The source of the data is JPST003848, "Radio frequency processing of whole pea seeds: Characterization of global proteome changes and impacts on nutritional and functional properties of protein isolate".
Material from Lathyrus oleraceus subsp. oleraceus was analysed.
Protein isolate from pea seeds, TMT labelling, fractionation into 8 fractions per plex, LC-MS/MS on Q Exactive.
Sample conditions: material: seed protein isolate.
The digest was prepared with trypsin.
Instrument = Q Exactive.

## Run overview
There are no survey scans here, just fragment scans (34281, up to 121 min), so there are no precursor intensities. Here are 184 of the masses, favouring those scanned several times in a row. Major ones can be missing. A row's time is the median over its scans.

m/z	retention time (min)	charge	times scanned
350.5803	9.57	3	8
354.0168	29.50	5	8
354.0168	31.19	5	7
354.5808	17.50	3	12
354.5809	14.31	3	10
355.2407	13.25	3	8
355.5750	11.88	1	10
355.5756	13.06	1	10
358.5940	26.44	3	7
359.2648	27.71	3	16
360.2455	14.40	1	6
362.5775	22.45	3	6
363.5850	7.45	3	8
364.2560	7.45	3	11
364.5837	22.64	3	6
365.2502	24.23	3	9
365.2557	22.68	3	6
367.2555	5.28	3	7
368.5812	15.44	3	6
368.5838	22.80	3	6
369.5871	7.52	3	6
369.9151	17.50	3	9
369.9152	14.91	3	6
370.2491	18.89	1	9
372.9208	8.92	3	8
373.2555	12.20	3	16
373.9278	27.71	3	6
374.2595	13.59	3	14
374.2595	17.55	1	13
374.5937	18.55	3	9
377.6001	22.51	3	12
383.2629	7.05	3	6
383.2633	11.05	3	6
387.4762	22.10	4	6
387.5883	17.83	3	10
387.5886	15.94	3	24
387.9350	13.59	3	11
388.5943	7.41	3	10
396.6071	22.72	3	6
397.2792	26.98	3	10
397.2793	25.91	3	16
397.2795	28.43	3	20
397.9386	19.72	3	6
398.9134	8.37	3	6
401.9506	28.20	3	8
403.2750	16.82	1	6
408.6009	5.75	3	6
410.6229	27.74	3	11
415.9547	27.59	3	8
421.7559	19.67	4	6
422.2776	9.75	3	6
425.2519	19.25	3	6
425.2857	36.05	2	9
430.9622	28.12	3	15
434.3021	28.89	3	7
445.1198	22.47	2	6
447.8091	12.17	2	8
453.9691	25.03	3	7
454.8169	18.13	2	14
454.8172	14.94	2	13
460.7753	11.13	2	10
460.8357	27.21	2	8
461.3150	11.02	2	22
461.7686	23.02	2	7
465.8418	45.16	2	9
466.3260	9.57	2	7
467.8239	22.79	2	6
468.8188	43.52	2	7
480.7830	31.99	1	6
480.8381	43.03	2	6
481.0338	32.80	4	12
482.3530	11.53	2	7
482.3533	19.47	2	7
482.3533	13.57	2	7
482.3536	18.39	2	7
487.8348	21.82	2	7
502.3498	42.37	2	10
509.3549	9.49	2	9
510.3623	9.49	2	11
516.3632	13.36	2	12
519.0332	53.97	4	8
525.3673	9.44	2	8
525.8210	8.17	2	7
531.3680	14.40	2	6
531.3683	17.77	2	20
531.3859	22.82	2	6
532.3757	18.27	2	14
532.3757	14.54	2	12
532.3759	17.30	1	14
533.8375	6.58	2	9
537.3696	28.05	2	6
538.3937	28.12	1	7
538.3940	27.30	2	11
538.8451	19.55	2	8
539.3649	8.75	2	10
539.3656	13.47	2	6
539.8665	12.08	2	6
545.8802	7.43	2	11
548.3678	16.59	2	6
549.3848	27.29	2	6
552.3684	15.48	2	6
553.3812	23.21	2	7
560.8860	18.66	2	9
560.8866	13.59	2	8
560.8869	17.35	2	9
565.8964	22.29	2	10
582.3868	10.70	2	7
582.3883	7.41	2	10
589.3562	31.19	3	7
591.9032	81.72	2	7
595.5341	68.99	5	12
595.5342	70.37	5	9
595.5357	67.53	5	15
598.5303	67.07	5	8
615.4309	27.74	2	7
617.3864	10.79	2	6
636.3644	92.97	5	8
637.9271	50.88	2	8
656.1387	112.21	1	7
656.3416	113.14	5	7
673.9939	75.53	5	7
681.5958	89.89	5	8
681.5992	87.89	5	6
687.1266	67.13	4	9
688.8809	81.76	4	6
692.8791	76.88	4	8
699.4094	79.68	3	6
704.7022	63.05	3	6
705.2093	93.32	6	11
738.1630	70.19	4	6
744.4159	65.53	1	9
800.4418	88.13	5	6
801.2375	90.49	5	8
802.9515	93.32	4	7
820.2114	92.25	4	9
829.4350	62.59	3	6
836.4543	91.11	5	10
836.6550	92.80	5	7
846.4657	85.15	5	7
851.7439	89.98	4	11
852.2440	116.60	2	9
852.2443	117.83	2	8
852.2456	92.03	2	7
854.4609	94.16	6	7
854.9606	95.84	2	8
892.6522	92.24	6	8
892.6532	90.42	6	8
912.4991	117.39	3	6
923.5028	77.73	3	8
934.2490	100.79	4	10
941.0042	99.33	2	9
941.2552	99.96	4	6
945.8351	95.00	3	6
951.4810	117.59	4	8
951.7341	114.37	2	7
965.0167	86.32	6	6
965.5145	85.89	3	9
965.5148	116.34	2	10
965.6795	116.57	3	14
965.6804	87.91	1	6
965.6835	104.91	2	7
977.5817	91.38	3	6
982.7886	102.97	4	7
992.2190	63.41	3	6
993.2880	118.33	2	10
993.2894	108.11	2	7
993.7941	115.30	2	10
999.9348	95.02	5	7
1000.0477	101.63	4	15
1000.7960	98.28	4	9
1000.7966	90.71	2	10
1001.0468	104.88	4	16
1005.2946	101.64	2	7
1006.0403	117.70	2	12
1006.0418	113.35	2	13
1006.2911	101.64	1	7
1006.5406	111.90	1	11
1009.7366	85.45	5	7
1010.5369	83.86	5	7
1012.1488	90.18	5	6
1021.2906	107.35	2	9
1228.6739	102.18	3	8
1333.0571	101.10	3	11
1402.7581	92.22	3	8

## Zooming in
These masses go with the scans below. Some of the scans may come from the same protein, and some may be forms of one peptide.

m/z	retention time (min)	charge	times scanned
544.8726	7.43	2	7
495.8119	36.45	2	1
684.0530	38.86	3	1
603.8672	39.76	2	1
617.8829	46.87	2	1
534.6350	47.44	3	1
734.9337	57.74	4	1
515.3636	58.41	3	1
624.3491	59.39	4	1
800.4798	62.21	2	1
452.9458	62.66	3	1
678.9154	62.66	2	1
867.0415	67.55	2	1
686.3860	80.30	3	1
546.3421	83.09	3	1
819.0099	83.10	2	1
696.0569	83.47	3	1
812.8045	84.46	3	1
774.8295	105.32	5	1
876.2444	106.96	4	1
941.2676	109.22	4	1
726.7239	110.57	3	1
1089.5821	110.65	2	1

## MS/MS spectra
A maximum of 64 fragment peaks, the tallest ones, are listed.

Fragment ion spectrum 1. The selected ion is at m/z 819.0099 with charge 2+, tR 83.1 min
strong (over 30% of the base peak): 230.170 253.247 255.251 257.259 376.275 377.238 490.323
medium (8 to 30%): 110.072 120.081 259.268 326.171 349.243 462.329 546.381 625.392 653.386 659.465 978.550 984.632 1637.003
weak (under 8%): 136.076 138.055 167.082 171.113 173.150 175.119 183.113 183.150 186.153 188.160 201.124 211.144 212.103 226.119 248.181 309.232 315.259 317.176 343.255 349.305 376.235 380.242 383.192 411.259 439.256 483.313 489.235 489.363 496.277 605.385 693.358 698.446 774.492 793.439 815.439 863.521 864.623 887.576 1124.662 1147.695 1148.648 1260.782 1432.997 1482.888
Fragment assignments: 376.28 y1, 489.36 y2, 546.38 y3, 659.47 y4, 774.49 y5, 887.58 y6, 984.63 y7, 1147.70 y8, 1260.78 y9, 377.24 b1, 490.32 b2, 653.39 b3, 863.52 b5, 978.55 b6, 1148.65 b8, 349.24 a1, 462.33 a2, 625.39 a3, 1637.00 precursor, 171.11 int IG, 183.15 int PL-CO, 211.14 int PL, 326.17 int PLD, 439.26 int PLDI, 489.24 int YPLD, 496.28 int PLDIG, 120.08 immonium F, 136.08 immonium Y, 230.17 tag ion
Shortlist: {"[TMT6plex]-FLYPLDIGIK[TMT6plex]": "99%"}

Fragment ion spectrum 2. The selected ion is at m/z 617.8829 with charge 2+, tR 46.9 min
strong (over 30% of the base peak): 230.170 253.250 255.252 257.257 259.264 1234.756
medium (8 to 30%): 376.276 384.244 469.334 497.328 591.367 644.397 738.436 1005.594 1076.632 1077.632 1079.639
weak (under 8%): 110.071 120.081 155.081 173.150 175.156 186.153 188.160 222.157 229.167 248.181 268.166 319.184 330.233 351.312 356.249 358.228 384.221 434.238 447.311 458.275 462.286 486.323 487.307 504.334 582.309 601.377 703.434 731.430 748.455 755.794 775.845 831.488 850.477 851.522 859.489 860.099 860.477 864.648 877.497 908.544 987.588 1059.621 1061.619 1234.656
Fragment assignments: 376.28 y1, 504.33 y2, 591.37 y3, 738.44 y4, 851.52 y5, 908.54 y6, 384.24 b2, 497.33 b3, 644.40 b4, 731.43 b5, 859.49 b6, 486.32 y2-H2O, 487.31 y2-NH3, 356.25 a2, 469.33 a3, 703.43 a5, 831.49 a6, 1234.76 precursor, 120.08 immonium F, 230.17 tag ion
Shortlist: {"[TMT6plex]-PGIFSQK[TMT6plex]": "99%"}

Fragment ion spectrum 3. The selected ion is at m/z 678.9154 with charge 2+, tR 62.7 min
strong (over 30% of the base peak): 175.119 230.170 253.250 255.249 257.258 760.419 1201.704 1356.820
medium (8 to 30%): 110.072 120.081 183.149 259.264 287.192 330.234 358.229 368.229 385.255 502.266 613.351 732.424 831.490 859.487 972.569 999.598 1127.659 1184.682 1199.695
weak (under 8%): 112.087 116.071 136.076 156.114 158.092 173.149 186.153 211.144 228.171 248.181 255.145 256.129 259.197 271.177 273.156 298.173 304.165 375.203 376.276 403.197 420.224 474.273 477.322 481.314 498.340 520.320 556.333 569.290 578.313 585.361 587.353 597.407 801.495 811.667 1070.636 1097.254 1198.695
Fragment assignments: 175.12 y1, 385.26 y3, 498.34 y4, 597.41 y5, 801.50 y7, 999.60 y9, 1070.64 y10, 287.19 b1, 358.23 b2, 556.33 b4, 613.35 b5, 760.42 b6, 859.49 b7, 972.57 b8, 158.09 y1-NH3, 271.18 y2-NH3, 368.23 y3-NH3, 481.31 y4-NH3, 259.20 a1, 330.23 a2, 732.42 a6, 831.49 a7, 1356.82 precursor, 256.13 int PTG, 304.17 int GFV, 403.20 int PTGF, 502.27 int PTGFV, 112.09 immonium R-NH3, 120.08 immonium F, 230.17 tag ion
Shortlist: {"[TMT6plex]-GAPTGFVLPIR": "99%"}

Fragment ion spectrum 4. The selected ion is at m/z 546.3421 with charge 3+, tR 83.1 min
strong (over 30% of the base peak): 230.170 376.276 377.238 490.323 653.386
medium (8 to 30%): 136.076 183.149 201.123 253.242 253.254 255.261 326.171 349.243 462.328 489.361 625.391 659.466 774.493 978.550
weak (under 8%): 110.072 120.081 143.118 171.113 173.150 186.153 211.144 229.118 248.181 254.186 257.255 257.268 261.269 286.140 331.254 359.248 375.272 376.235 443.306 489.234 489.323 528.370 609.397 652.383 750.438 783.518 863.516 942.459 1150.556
The same neutral mass as scan 1, at another charge and at about the same time. The peaks in common include scan 1's b2, b3, b5, b6, y1, y2, y4 and y5.
Fragment assignments: 376.28 y1, 489.36 y2, 659.47 y4, 774.49 y5, 377.24 b1, 490.32 b2, 653.39 b3, 750.44 b4, 863.52 b5, 978.55 b6, 359.25 y1-NH3, 528.37 y3-H2O, 349.24 a1, 462.33 a2, 625.39 a3, 143.12 int IG-CO, 171.11 int IG, 183.15 int PL-CO, 201.12 int LD-CO, 211.14 int PL, 229.12 int LD, 286.14 int DIG, 326.17 int PLD, 489.23 int YPLD, 120.08 immonium F, 136.08 immonium Y, 230.17 tag ion
Shortlist: {"[TMT6plex]-FLYPLDIGIK[TMT6plex]": "99%"}

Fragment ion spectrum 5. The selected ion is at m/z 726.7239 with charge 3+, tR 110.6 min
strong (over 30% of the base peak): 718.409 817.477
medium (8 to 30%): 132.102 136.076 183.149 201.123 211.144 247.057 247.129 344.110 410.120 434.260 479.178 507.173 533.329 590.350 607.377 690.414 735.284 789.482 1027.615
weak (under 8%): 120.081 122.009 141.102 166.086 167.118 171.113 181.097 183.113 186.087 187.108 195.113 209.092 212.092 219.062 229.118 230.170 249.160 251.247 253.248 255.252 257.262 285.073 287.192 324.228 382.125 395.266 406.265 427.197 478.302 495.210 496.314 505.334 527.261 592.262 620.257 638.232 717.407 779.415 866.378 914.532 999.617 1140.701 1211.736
Fragment assignments: 132.10 y1, 247.13 y2, 866.38 y7, 287.19 b1, 434.26 b2, 533.33 b3, 590.35 b4, 718.41 b5, 817.48 b6, 914.53 b7, 1027.62 b8, 1140.70 b9, 1211.74 b10, 229.12 y2-H2O, 406.27 a2, 505.33 a3, 690.41 a5, 789.48 a6, 999.62 a8, 167.12 int PP-CO, 183.15 int PL-CO, 186.09 int GQ, 195.11 int PP, 211.14 int PL, 219.06 int PC[+45.9877]-CO, 247.06 int PC[+45.9877], 324.23 int PLL, 344.11 int PPC[+45.9877], 395.27 int PLLA, 410.12 int PC[+45.9877]Y, 496.31 int PLLAT, 507.17 int PPC[+45.9877]Y, 620.26 int PPC[+45.9877]YI, 638.23 int PC[+45.9877]YID, 735.28 int PPC[+45.9877]YID, 120.08 immonium F, 136.08 immonium Y, 230.17 tag ion
Shortlist: {"[+229.1629]-GFVGQVPLLATPPC[+45.9877]YIDI": "90%"}

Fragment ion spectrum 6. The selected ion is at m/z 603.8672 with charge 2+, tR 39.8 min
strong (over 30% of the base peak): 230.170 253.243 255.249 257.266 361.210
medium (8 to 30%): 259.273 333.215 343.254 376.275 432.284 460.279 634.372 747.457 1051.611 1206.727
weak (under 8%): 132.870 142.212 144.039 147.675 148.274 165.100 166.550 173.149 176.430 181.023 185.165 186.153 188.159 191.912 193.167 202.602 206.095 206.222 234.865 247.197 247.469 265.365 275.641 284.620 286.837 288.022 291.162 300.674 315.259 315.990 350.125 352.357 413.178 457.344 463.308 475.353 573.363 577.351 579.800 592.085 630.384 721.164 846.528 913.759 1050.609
Fragment assignments: 376.28 y1, 463.31 y2, 577.35 y3, 634.37 y4, 747.46 y5, 846.53 y6, 361.21 b1, 460.28 b2, 573.36 b3, 630.38 b4, 333.22 a1, 432.28 a2, 1206.73 precursor, 230.17 tag ion
Shortlist: {"[TMT6plex]-MVIGNSK[TMT6plex]": "99%"}

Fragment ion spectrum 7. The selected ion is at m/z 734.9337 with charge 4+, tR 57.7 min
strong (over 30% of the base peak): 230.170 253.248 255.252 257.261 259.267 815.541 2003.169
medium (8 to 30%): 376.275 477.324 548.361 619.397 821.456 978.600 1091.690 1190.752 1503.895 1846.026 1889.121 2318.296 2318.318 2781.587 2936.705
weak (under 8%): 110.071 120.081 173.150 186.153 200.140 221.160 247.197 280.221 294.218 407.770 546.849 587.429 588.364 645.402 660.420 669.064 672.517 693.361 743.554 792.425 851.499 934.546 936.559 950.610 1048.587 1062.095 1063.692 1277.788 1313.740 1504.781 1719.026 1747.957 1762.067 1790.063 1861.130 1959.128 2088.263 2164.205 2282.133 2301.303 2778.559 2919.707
Fragment assignments: 376.28 y1, 477.32 y2, 548.36 y3, 619.40 y4, 821.46 y6, 934.55 y7, 1048.59 y8, 1846.03 y16, 1959.13 y17, 587.43 b1, 294.22 b1^2, 815.54 b3, 978.60 b4, 1091.69 b5, 1190.75 b6, 1277.79 b7, 1719.03 b11, 1790.06 b12, 1889.12 b13, 2003.17 b14, 2318.32 b17, 1503.90 b9-NH3, 851.50 b11-NH3^2, 936.56 b13-NH3^2, 2301.30 b17-NH3, 672.52 a2, 950.61 a4, 1063.69 a5, 1762.07 a12, 1861.13 a13, 2936.71 precursor, 230.17 tag ion
Shortlist: {"[TMT6plex]-K[TMT6plex]LDYLVSSRPTAVNLSDAATK[TMT6plex]": "99%"}

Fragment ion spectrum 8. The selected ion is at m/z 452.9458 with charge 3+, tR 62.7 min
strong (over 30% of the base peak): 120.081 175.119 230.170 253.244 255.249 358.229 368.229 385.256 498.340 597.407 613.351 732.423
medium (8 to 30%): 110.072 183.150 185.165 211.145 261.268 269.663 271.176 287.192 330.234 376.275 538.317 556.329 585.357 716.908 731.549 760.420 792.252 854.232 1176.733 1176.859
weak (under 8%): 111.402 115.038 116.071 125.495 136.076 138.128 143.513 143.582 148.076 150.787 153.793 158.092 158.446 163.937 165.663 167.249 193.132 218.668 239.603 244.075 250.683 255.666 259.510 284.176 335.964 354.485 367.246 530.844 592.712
The same neutral mass as scan 3, in a different charge state and at about the same time. Recurring here: scan 3's b2, b4, b5, b6, y1, y3, y4 and y5.
Fragment assignments: 175.12 y1, 385.26 y3, 193.13 y3^2, 498.34 y4, 597.41 y5, 287.19 b1, 358.23 b2, 556.33 b4, 613.35 b5, 760.42 b6, 158.09 y1-NH3, 271.18 y2-NH3, 367.25 y3-H2O, 368.23 y3-NH3, 538.32 b4-H2O, 330.23 a2, 585.36 a5, 732.42 a6, 183.15 int LP-CO, 211.15 int LP, 120.08 immonium F, 230.17 tag ion
Shortlist: {"[TMT6plex]-GAPTGFVLPIR": "99%"}

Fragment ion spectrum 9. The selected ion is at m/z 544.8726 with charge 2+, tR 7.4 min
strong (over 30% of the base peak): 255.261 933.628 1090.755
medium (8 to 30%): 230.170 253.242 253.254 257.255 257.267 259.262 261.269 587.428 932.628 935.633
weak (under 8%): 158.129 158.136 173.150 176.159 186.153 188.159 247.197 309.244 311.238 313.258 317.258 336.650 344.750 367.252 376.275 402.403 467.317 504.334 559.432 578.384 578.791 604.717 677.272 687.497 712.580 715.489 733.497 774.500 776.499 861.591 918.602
Fragment assignments: nothing assigned
Shortlist: none found

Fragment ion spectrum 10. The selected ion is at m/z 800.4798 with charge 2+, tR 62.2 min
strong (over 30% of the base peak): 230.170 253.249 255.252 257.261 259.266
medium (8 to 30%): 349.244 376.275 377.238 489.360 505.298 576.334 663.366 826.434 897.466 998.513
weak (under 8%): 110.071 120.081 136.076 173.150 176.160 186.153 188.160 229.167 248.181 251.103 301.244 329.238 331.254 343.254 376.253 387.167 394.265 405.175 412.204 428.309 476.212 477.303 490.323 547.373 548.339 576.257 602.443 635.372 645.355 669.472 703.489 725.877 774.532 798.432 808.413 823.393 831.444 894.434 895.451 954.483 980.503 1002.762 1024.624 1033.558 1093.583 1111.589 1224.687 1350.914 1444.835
Fragment assignments: 376.28 y1, 489.36 y2, 602.44 y3, 703.49 y4, 774.53 y5, 1024.62 y7, 548.34 y8^2, 377.24 b1, 505.30 b2, 576.33 b3, 663.37 b4, 826.43 b5, 897.47 b6, 998.51 b7, 1111.59 b8, 1224.69 b9, 645.36 b4-H2O, 808.41 b5-H2O, 980.50 b7-H2O, 1093.58 b8-H2O, 349.24 a1, 477.30 a2, 635.37 a4, 798.43 a5, 120.08 immonium F, 136.08 immonium Y, 230.17 tag ion
Shortlist: {"[TMT6plex]-FQASYATILK[TMT6plex]": "99%"}

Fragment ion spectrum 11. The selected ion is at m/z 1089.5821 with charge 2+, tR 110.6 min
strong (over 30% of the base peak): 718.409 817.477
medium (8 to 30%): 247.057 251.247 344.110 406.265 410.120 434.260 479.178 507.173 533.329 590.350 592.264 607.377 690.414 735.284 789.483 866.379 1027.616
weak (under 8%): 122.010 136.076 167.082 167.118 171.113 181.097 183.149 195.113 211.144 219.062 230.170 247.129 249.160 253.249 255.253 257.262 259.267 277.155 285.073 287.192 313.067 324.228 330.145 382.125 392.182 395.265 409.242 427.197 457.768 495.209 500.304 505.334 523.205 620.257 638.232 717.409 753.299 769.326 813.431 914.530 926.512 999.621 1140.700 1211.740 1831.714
Same neutral mass as scan 5, in a different charge state and at about the same time. Shared peaks include that scan's b5, b6, b7, b8, b9, b10, y2 and y7.
Fragment assignments: 247.13 y2, 769.33 y6, 866.38 y7, 287.19 b1, 434.26 b2, 533.33 b3, 590.35 b4, 718.41 b5, 817.48 b6, 914.53 b7, 1027.62 b8, 1140.70 b9, 1211.74 b10, 406.27 a2, 505.33 a3, 690.41 a5, 789.48 a6, 999.62 a8, 167.12 int PP-CO, 183.15 int PL-CO, 195.11 int PP, 211.14 int PL, 219.06 int PC[+45.9877]-CO, 247.06 int PC[+45.9877], 249.16 int YI-CO, 277.16 int YI, 285.07 int C[+45.9877]Y-CO, 313.07 int C[+45.9877]Y, 324.23 int PLL, 344.11 int PPC[+45.9877], 392.18 int YID, 395.27 int PLLA, 410.12 int PC[+45.9877]Y, 507.17 int PPC[+45.9877]Y, 523.21 int PC[+45.9877]YI, 620.26 int PPC[+45.9877]YI, 638.23 int PC[+45.9877]YID, 735.28 int PPC[+45.9877]YID, 136.08 immonium Y, 230.17 tag ion
Shortlist: {"[+229.1629]-GFVGQVPLLATPPC[+45.9877]YIDI": "90%"}

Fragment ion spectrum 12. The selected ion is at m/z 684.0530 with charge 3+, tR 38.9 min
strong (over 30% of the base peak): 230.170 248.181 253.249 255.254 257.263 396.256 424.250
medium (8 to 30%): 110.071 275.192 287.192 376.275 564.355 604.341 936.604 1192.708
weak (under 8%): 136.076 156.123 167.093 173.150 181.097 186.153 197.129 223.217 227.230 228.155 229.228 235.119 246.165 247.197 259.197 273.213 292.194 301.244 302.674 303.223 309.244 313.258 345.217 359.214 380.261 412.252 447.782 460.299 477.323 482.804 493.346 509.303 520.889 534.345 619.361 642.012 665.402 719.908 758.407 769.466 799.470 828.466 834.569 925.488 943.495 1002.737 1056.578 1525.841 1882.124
Fragment assignments: nothing assigned
Shortlist: unidentified

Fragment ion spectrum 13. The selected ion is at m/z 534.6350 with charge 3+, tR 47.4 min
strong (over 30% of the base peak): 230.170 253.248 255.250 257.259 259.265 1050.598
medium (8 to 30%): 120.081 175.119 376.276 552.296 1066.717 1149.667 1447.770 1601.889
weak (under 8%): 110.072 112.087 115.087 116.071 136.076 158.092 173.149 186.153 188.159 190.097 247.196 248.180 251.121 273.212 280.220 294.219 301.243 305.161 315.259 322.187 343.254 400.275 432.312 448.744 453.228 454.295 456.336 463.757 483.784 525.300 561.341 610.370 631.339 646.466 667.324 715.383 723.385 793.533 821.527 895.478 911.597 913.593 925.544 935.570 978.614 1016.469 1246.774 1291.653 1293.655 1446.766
Fragment assignments: 175.12 y1, 322.19 y2, 453.23 y3, 552.30 y4, 667.32 y5, 294.22 b1^2, 821.53 b3, 935.57 b4, 1050.60 b5, 1149.67 b6, 158.09 y1-NH3, 305.16 y2-NH3, 646.47 a2, 793.53 a3, 1601.89 precursor, 112.09 immonium R-NH3, 120.08 immonium F, 230.17 tag ion
Shortlist: {"[TMT6plex]-K[TMT6plex]SFNDVMFR": "99%"}

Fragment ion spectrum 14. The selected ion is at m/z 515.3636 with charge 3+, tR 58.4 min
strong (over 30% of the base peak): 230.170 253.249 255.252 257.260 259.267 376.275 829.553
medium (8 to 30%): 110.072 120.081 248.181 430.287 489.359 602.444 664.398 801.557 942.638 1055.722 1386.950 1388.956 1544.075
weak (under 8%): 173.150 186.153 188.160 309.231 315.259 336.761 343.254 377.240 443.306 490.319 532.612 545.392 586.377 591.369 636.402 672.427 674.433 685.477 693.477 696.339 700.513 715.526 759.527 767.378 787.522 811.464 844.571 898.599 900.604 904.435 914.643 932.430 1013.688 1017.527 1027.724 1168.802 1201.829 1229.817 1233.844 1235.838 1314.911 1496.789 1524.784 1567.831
Fragment assignments: 376.28 y1, 489.36 y2, 602.44 y3, 715.53 y4, 844.57 y5, 1201.83 y6, 343.25 b1, 700.51 b2, 829.55 b3, 942.64 b4, 1055.72 b5, 1168.80 b6, 315.26 a1, 801.56 a3, 914.64 a4, 1027.72 a5, 1544.08 precursor, 230.17 tag ion
Shortlist: {"[TMT6plex]-LK[TMT6plex]EIILK[TMT6plex]": "98%"}

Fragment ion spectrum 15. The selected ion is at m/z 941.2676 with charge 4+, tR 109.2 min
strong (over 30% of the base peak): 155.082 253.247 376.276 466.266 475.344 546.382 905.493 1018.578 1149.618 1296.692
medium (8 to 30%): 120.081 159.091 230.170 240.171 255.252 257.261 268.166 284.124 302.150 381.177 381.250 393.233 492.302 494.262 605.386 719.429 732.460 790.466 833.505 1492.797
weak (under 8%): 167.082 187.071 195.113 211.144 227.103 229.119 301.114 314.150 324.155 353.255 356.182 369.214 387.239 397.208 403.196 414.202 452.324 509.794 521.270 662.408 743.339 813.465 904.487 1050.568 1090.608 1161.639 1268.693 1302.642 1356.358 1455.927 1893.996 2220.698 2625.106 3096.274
Fragment assignments: 376.28 y1, 475.34 y2, 546.38 y3, 732.46 y4, 833.51 y5, 1090.61 y8, 1161.64 y9, 1492.80 y12, 393.23 b1, 492.30 b2, 605.39 b3, 662.41 b4, 719.43 b5, 790.47 b6, 905.49 b7, 1018.58 b8, 1149.62 b9, 1296.69 b10, 1268.69 a10, 155.08 int PG, 187.07 int AD, 195.11 int PP, 211.14 int LP, 227.10 int PE, 229.12 int DL, 268.17 int PGI, 284.12 int PEG, 301.11 int GGAD, 302.15 int FPG, 324.16 int PPE, 381.18 int PPEG, 381.25 int PGIL, 397.21 int PEGL, 403.20 int PSFA, 494.26 int PPEGL, 120.08 immonium F, 159.09 immonium W, 230.17 tag ion
Shortlist: {"[TMT6plex]-YVIGGADLMFPGILVPPEGLPSFAAGETWAVK[TMT6plex] selected as M+1": "99%"}

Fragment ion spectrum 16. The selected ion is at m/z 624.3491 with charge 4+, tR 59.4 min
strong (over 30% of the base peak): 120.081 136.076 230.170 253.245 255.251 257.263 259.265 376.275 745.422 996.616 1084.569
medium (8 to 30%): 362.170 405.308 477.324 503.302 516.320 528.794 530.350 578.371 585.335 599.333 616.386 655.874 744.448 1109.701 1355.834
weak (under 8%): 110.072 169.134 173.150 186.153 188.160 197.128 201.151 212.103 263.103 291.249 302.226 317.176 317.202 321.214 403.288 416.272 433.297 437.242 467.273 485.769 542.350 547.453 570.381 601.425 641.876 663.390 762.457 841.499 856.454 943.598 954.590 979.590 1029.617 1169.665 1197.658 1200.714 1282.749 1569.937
Fragment assignments: nothing assigned
Shortlist: not identified

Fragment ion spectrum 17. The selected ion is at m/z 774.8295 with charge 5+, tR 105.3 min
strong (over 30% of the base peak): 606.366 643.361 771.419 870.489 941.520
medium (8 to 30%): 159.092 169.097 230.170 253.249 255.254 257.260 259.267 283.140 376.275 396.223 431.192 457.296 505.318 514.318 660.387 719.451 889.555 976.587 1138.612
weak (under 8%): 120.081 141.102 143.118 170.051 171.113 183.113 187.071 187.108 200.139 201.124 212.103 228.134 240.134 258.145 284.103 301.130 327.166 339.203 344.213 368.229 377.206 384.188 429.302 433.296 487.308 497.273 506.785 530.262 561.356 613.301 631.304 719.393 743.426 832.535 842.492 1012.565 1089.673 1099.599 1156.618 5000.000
Fragment assignments: 376.28 y1, 505.32 y2, 606.37 y3, 719.45 y4, 832.54 y5, 889.56 y6, 976.59 y7, 1089.67 y8, 344.21 b2, 457.30 b3, 514.32 b4, 643.36 b5, 771.42 b6, 870.49 b7, 941.52 b8, 1012.57 b9, 1099.60 b10, 1156.62 b11, 487.31 y2-H2O, 1138.61 b11-H2O, 429.30 a3, 743.43 a6, 842.49 a7, 141.10 int PA-CO, 143.12 int GL-CO, 169.10 int PA, 171.11 int GL, 183.11 int IS-H2O, 187.07 int GE, 187.11 int SV, 200.14 int QV-CO, 201.12 int IS, 212.10 int NP, 228.13 int QV, 240.13 int SGI-H2O, 258.15 int SGI, 283.14 int NPA, 301.13 int WN, 384.19 int TPAN, 396.22 int PANL, 431.19 int PAFD, 530.26 int PAFDV, 631.30 int PAFDVT, 120.08 immonium F, 159.09 immonium W, 230.17 tag ion
Shortlist: {"[TMT6plex]-GGLGEQVAASGISVWNPAFDVTPANLISGIITEK[TMT6plex]": "99%"}

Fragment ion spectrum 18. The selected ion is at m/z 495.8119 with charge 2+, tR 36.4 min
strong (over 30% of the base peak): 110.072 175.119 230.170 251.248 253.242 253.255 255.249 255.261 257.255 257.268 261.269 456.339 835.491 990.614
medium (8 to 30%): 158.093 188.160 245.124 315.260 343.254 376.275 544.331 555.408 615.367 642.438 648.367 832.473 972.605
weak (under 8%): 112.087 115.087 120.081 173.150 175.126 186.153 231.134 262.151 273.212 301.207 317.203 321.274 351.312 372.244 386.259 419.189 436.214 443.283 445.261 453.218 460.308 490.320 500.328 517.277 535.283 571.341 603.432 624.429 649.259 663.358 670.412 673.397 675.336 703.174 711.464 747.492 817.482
Fragment assignments: 175.12 y1, 262.15 y2, 436.21 y4, 535.28 y5, 648.37 y6, 343.25 b1, 456.34 b2, 555.41 b3, 642.44 b4, 158.09 y1-NH3, 245.12 y2-NH3, 419.19 y4-NH3, 517.28 y5-H2O, 624.43 b4-H2O, 711.46 b5-H2O, 315.26 a1, 990.61 precursor, 112.09 immonium R-NH3, 230.17 tag ion
Shortlist: {"[TMT6plex]-LLVSSSR": "50%", "[TMT6plex]-ILVSSSR": "50%"}
I/L variants: identical fragment masses.

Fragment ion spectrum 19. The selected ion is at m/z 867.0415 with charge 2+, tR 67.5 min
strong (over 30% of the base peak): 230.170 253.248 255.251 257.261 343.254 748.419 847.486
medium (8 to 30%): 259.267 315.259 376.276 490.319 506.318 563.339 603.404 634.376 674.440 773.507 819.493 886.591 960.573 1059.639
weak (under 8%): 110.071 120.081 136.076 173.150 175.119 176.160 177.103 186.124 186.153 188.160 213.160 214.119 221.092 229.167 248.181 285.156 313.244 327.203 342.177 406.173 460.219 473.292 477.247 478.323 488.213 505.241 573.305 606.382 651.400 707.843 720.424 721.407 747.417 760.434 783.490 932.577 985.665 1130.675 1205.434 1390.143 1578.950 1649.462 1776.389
Fragment assignments: 376.28 y1, 490.32 y2, 603.40 y3, 674.44 y4, 773.51 y5, 886.59 y6, 985.67 y7, 343.25 b1, 506.32 b2, 563.34 b3, 634.38 b4, 748.42 b5, 847.49 b6, 960.57 b7, 1059.64 b8, 1130.68 b9, 473.29 y2-NH3, 315.26 a1, 478.32 a2, 606.38 a4, 720.42 a5, 819.49 a6, 932.58 a7, 186.12 int NV-CO, 213.16 int VI, 214.12 int NV, 221.09 int YG, 285.16 int ANV, 327.20 int NVI, 342.18 int GANV, 406.17 int YGAN, 136.08 immonium Y, 230.17 tag ion
Shortlist: {"[TMT6plex]-LYGANVIVAINK[TMT6plex]": "99%"}

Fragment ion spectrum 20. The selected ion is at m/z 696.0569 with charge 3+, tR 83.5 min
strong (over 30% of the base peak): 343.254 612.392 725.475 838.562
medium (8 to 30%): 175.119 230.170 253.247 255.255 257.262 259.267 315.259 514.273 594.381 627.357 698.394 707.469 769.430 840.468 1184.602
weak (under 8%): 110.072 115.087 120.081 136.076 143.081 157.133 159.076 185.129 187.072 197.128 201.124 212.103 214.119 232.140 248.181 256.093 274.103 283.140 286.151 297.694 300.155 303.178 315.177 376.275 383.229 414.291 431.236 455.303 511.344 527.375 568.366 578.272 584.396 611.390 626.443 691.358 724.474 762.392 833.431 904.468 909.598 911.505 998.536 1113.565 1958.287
Fragment assignments: 175.12 y1, 232.14 y2, 303.18 y3, 431.24 y4, 578.27 y5, 691.36 y6, 762.39 y7, 833.43 y8, 904.47 y9, 343.25 b1, 511.34 b3, 612.39 b4, 725.48 b5, 838.56 b6, 909.60 b7, 286.15 y3-NH3, 514.27 y5-CH4SO, 627.36 y6-CH4SO, 698.39 y7-CH4SO, 769.43 y8-CH4SO, 840.47 y9-CH4SO, 911.51 y10-CH4SO, 998.54 y11-CH4SO, 1113.57 y12-CH4SO, 1184.60 y13-CH4SO, 594.38 b4-H2O, 707.47 b5-H2O, 315.26 a1, 584.40 a4, 115.09 int AA-CO, 143.08 int AA, 157.13 int IA-CO, 159.08 int SA, 185.13 int IA, 187.07 int AD, 214.12 int AAA, 256.09 int ADS-H2O, 274.10 int ADS, 300.16 int IAD, 383.23 int PATL, 230.17 tag ion
Shortlist: {"[TMT6plex]-IPATLIADSAAAALM[Oxidation]QAGR": "99%"}

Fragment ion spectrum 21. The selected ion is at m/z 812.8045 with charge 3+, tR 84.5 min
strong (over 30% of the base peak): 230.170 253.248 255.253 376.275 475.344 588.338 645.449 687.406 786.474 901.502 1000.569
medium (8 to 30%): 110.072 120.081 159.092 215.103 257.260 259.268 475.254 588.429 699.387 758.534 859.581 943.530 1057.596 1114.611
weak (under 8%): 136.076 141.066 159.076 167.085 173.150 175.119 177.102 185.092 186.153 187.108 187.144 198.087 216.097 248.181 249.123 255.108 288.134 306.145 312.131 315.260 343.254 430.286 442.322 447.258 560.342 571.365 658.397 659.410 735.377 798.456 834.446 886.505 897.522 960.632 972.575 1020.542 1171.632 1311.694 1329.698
Fragment assignments: 376.28 y1, 475.34 y2, 588.43 y3, 645.45 y4, 758.53 y5, 859.58 y6, 960.63 y7, 475.25 b2, 588.34 b3, 687.41 b4, 786.47 b5, 901.50 b6, 1000.57 b7, 1057.60 b8, 1114.61 b9, 1171.63 b10, 1329.70 b12, 972.58 y18-H2O^2, 1311.69 b12-H2O, 447.26 a2, 560.34 a3, 659.41 a4, 141.07 int GT-H2O, 159.08 int GT, 187.11 int VD-CO, 198.09 int GGT-H2O, 215.10 int VD, 216.10 int GGT, 249.12 int FT, 288.13 int TGF-H2O, 306.15 int TGF, 120.08 immonium F, 230.17 tag ion
Shortlist: {"[TMT6plex]-NMLVVDVGGGTGFTTLGIVK[TMT6plex]": "99%"}

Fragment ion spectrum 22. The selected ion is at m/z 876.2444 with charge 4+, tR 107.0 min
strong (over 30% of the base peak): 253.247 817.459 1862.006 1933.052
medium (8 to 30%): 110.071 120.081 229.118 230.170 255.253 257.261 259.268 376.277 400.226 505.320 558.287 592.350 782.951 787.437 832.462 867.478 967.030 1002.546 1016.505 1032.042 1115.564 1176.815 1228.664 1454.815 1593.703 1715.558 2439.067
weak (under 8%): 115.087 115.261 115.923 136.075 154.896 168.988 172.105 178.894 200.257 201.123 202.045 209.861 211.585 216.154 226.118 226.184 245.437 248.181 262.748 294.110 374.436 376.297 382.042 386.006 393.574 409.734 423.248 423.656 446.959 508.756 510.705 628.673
Fragment assignments: 376.28 y1, 505.32 y2, 592.35 y3, 817.46 y5, 1016.51 b7, 1115.56 b8, 1228.66 b9, 1454.82 b11, 867.48 b14^2, 1862.01 b15, 1933.05 b16, 967.03 b16^2, 1002.55 b17^2, 400.23 y5-H2O^2, 787.44 b12-H2O^2, 201.12 int LD-CO, 226.12 int PQ, 229.12 int LD, 110.07 immonium H, 230.17 tag ion
Shortlist: {"[TMT6plex]-SDWNGLNVLLLHAAQAAALDLGLVPQSEK[TMT6plex]": "90%"}

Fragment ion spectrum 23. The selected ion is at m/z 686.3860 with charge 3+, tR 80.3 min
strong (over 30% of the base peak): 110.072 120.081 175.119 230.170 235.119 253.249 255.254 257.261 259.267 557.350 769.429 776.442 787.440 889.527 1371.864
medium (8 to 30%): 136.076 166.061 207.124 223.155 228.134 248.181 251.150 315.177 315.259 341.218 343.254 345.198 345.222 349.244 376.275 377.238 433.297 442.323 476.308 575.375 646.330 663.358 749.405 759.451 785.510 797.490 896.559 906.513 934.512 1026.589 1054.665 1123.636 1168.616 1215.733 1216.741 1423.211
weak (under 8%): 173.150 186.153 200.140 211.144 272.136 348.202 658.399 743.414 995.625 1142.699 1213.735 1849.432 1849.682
Fragment assignments: 175.12 y1, 663.36 y5, 776.44 y6, 889.53 y7, 1026.59 y8, 1123.64 y9, 343.25 b1, 442.32 b2, 557.35 b3, 787.44 b5, 934.51 b6, 1168.62 b8, 272.14 y2-NH3, 646.33 y5-NH3, 769.43 b5-H2O, 315.26 a1, 906.51 a6, 341.22 int LLN, 348.20 int PHL, 110.07 immonium H, 120.08 immonium F, 230.17 tag ion
Shortlist: {"[TMT6plex]-IVDETFPHLLNIFNR": "98%"}

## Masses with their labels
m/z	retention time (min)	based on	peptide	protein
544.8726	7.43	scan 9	unassigned	-
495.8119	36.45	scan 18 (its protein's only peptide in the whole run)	[TMT6plex]-LLVSSSR (I or L uncertain)	K Homology domain-containing protein (A0A9D4Y8H8) (rests on one peptide)
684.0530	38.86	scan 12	unassigned	-
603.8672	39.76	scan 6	[TMT6plex]-MVIGNSK[TMT6plex]	formate--tetrahydrofolate ligase (A0A9D4WI23)
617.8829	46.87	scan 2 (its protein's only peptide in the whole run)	[TMT6plex]-PGIFSQK[TMT6plex]	ACB domain-containing protein (A0A9D4YET4) (rests on one peptide)
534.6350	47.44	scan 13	[TMT6plex]-K[TMT6plex]SFNDVMFR	formate--tetrahydrofolate ligase (A0A9D4WI23)
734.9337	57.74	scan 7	[TMT6plex]-K[TMT6plex]LDYLVSSRPTAVNLSDAATK[TMT6plex]	Methylthioribose-1-phosphate isomerase (A0A9D5BKZ2)
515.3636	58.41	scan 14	[TMT6plex]-LK[TMT6plex]EIILK[TMT6plex]	Methylthioribose-1-phosphate isomerase (A0A9D5BKZ2)
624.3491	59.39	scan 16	unassigned	-
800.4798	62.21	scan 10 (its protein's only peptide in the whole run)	[TMT6plex]-FQASYATILK[TMT6plex]	Signal recognition particle 14 kDa protein (A0A9D5B7A5) (rests on one peptide)
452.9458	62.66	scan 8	[TMT6plex]-GAPTGFVLPIR	formate--tetrahydrofolate ligase (A0A9D4WI23)
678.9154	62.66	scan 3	[TMT6plex]-GAPTGFVLPIR	formate--tetrahydrofolate ligase (A0A9D4WI23)
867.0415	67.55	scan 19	[TMT6plex]-LYGANVIVAINK[TMT6plex]	formate--tetrahydrofolate ligase (A0A9D4WI23)
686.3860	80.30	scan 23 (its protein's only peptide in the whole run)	[TMT6plex]-IVDETFPHLLNIFNR	Secondary alcohol dehydrogenase (SADH2) (A0A9D5B2S5) (rests on one peptide)
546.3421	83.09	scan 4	[TMT6plex]-FLYPLDIGIK[TMT6plex]	formate--tetrahydrofolate ligase (A0A9D4WI23)
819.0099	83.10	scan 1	[TMT6plex]-FLYPLDIGIK[TMT6plex]	formate--tetrahydrofolate ligase (A0A9D4WI23)
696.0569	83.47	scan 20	[TMT6plex]-IPATLIADSAAAALM[Oxidation]QAGR	Methylthioribose-1-phosphate isomerase (A0A9D5BKZ2)
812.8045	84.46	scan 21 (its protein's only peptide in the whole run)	[TMT6plex]-NMLVVDVGGGTGFTTLGIVK[TMT6plex]	MPBQ/MBSQ family SAM-binding methyltransferase profile domain-containing protein (A0A9D4W4Q2) (rests on one peptide)
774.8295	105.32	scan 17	[TMT6plex]-GGLGEQVAASGISVWNPAFDVTPANLISGIITEK[TMT6plex]	Methylthioribose-1-phosphate isomerase (A0A9D5BKZ2)
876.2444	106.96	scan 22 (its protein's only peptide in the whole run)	[TMT6plex]-SDWNGLNVLLLHAAQAAALDLGLVPQSEK[TMT6plex]	NADH dehydrogenase [ubiquinone] iron-sulfur protein 1, mitochondrial (A0A9D4WSZ6) (rests on one peptide)
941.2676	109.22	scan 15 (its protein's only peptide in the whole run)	[TMT6plex]-YVIGGADLMFPGILVPPEGLPSFAAGETWAVK[TMT6plex] selected as M+1	SUI1 domain-containing protein (A0A9D4VVZ4) (rests on one peptide)
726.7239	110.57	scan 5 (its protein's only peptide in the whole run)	[+229.1629]-GFVGQVPLLATPPC[+45.9877]YIDI	Late embryogenesis abundant protein LEA-2 subgroup domain-containing protein (A0A9D4XND7) (rests on one peptide)
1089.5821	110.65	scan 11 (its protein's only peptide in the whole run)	[+229.1629]-GFVGQVPLLATPPC[+45.9877]YIDI	Late embryogenesis abundant protein LEA-2 subgroup domain-containing protein (A0A9D4XND7) (rests on one peptide)

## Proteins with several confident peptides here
- Scans 1, 3, 4, 6, 8, 13 and 19: 5 peptides of formate--tetrahydrofolate ligase (KIW84_066450, A0A9D4WI23). These scans cover residues 247-255, 349-355, 507-518, 575-584 and 639-649 of its 695 residues.
- Scans 7, 14, 17 and 20: 4 peptides of Methylthioribose-1-phosphate isomerase (KIW84_013725, A0A9D5BKZ2). These scans cover residues 91-118, 227-245 and 316-349 of its 615 residues.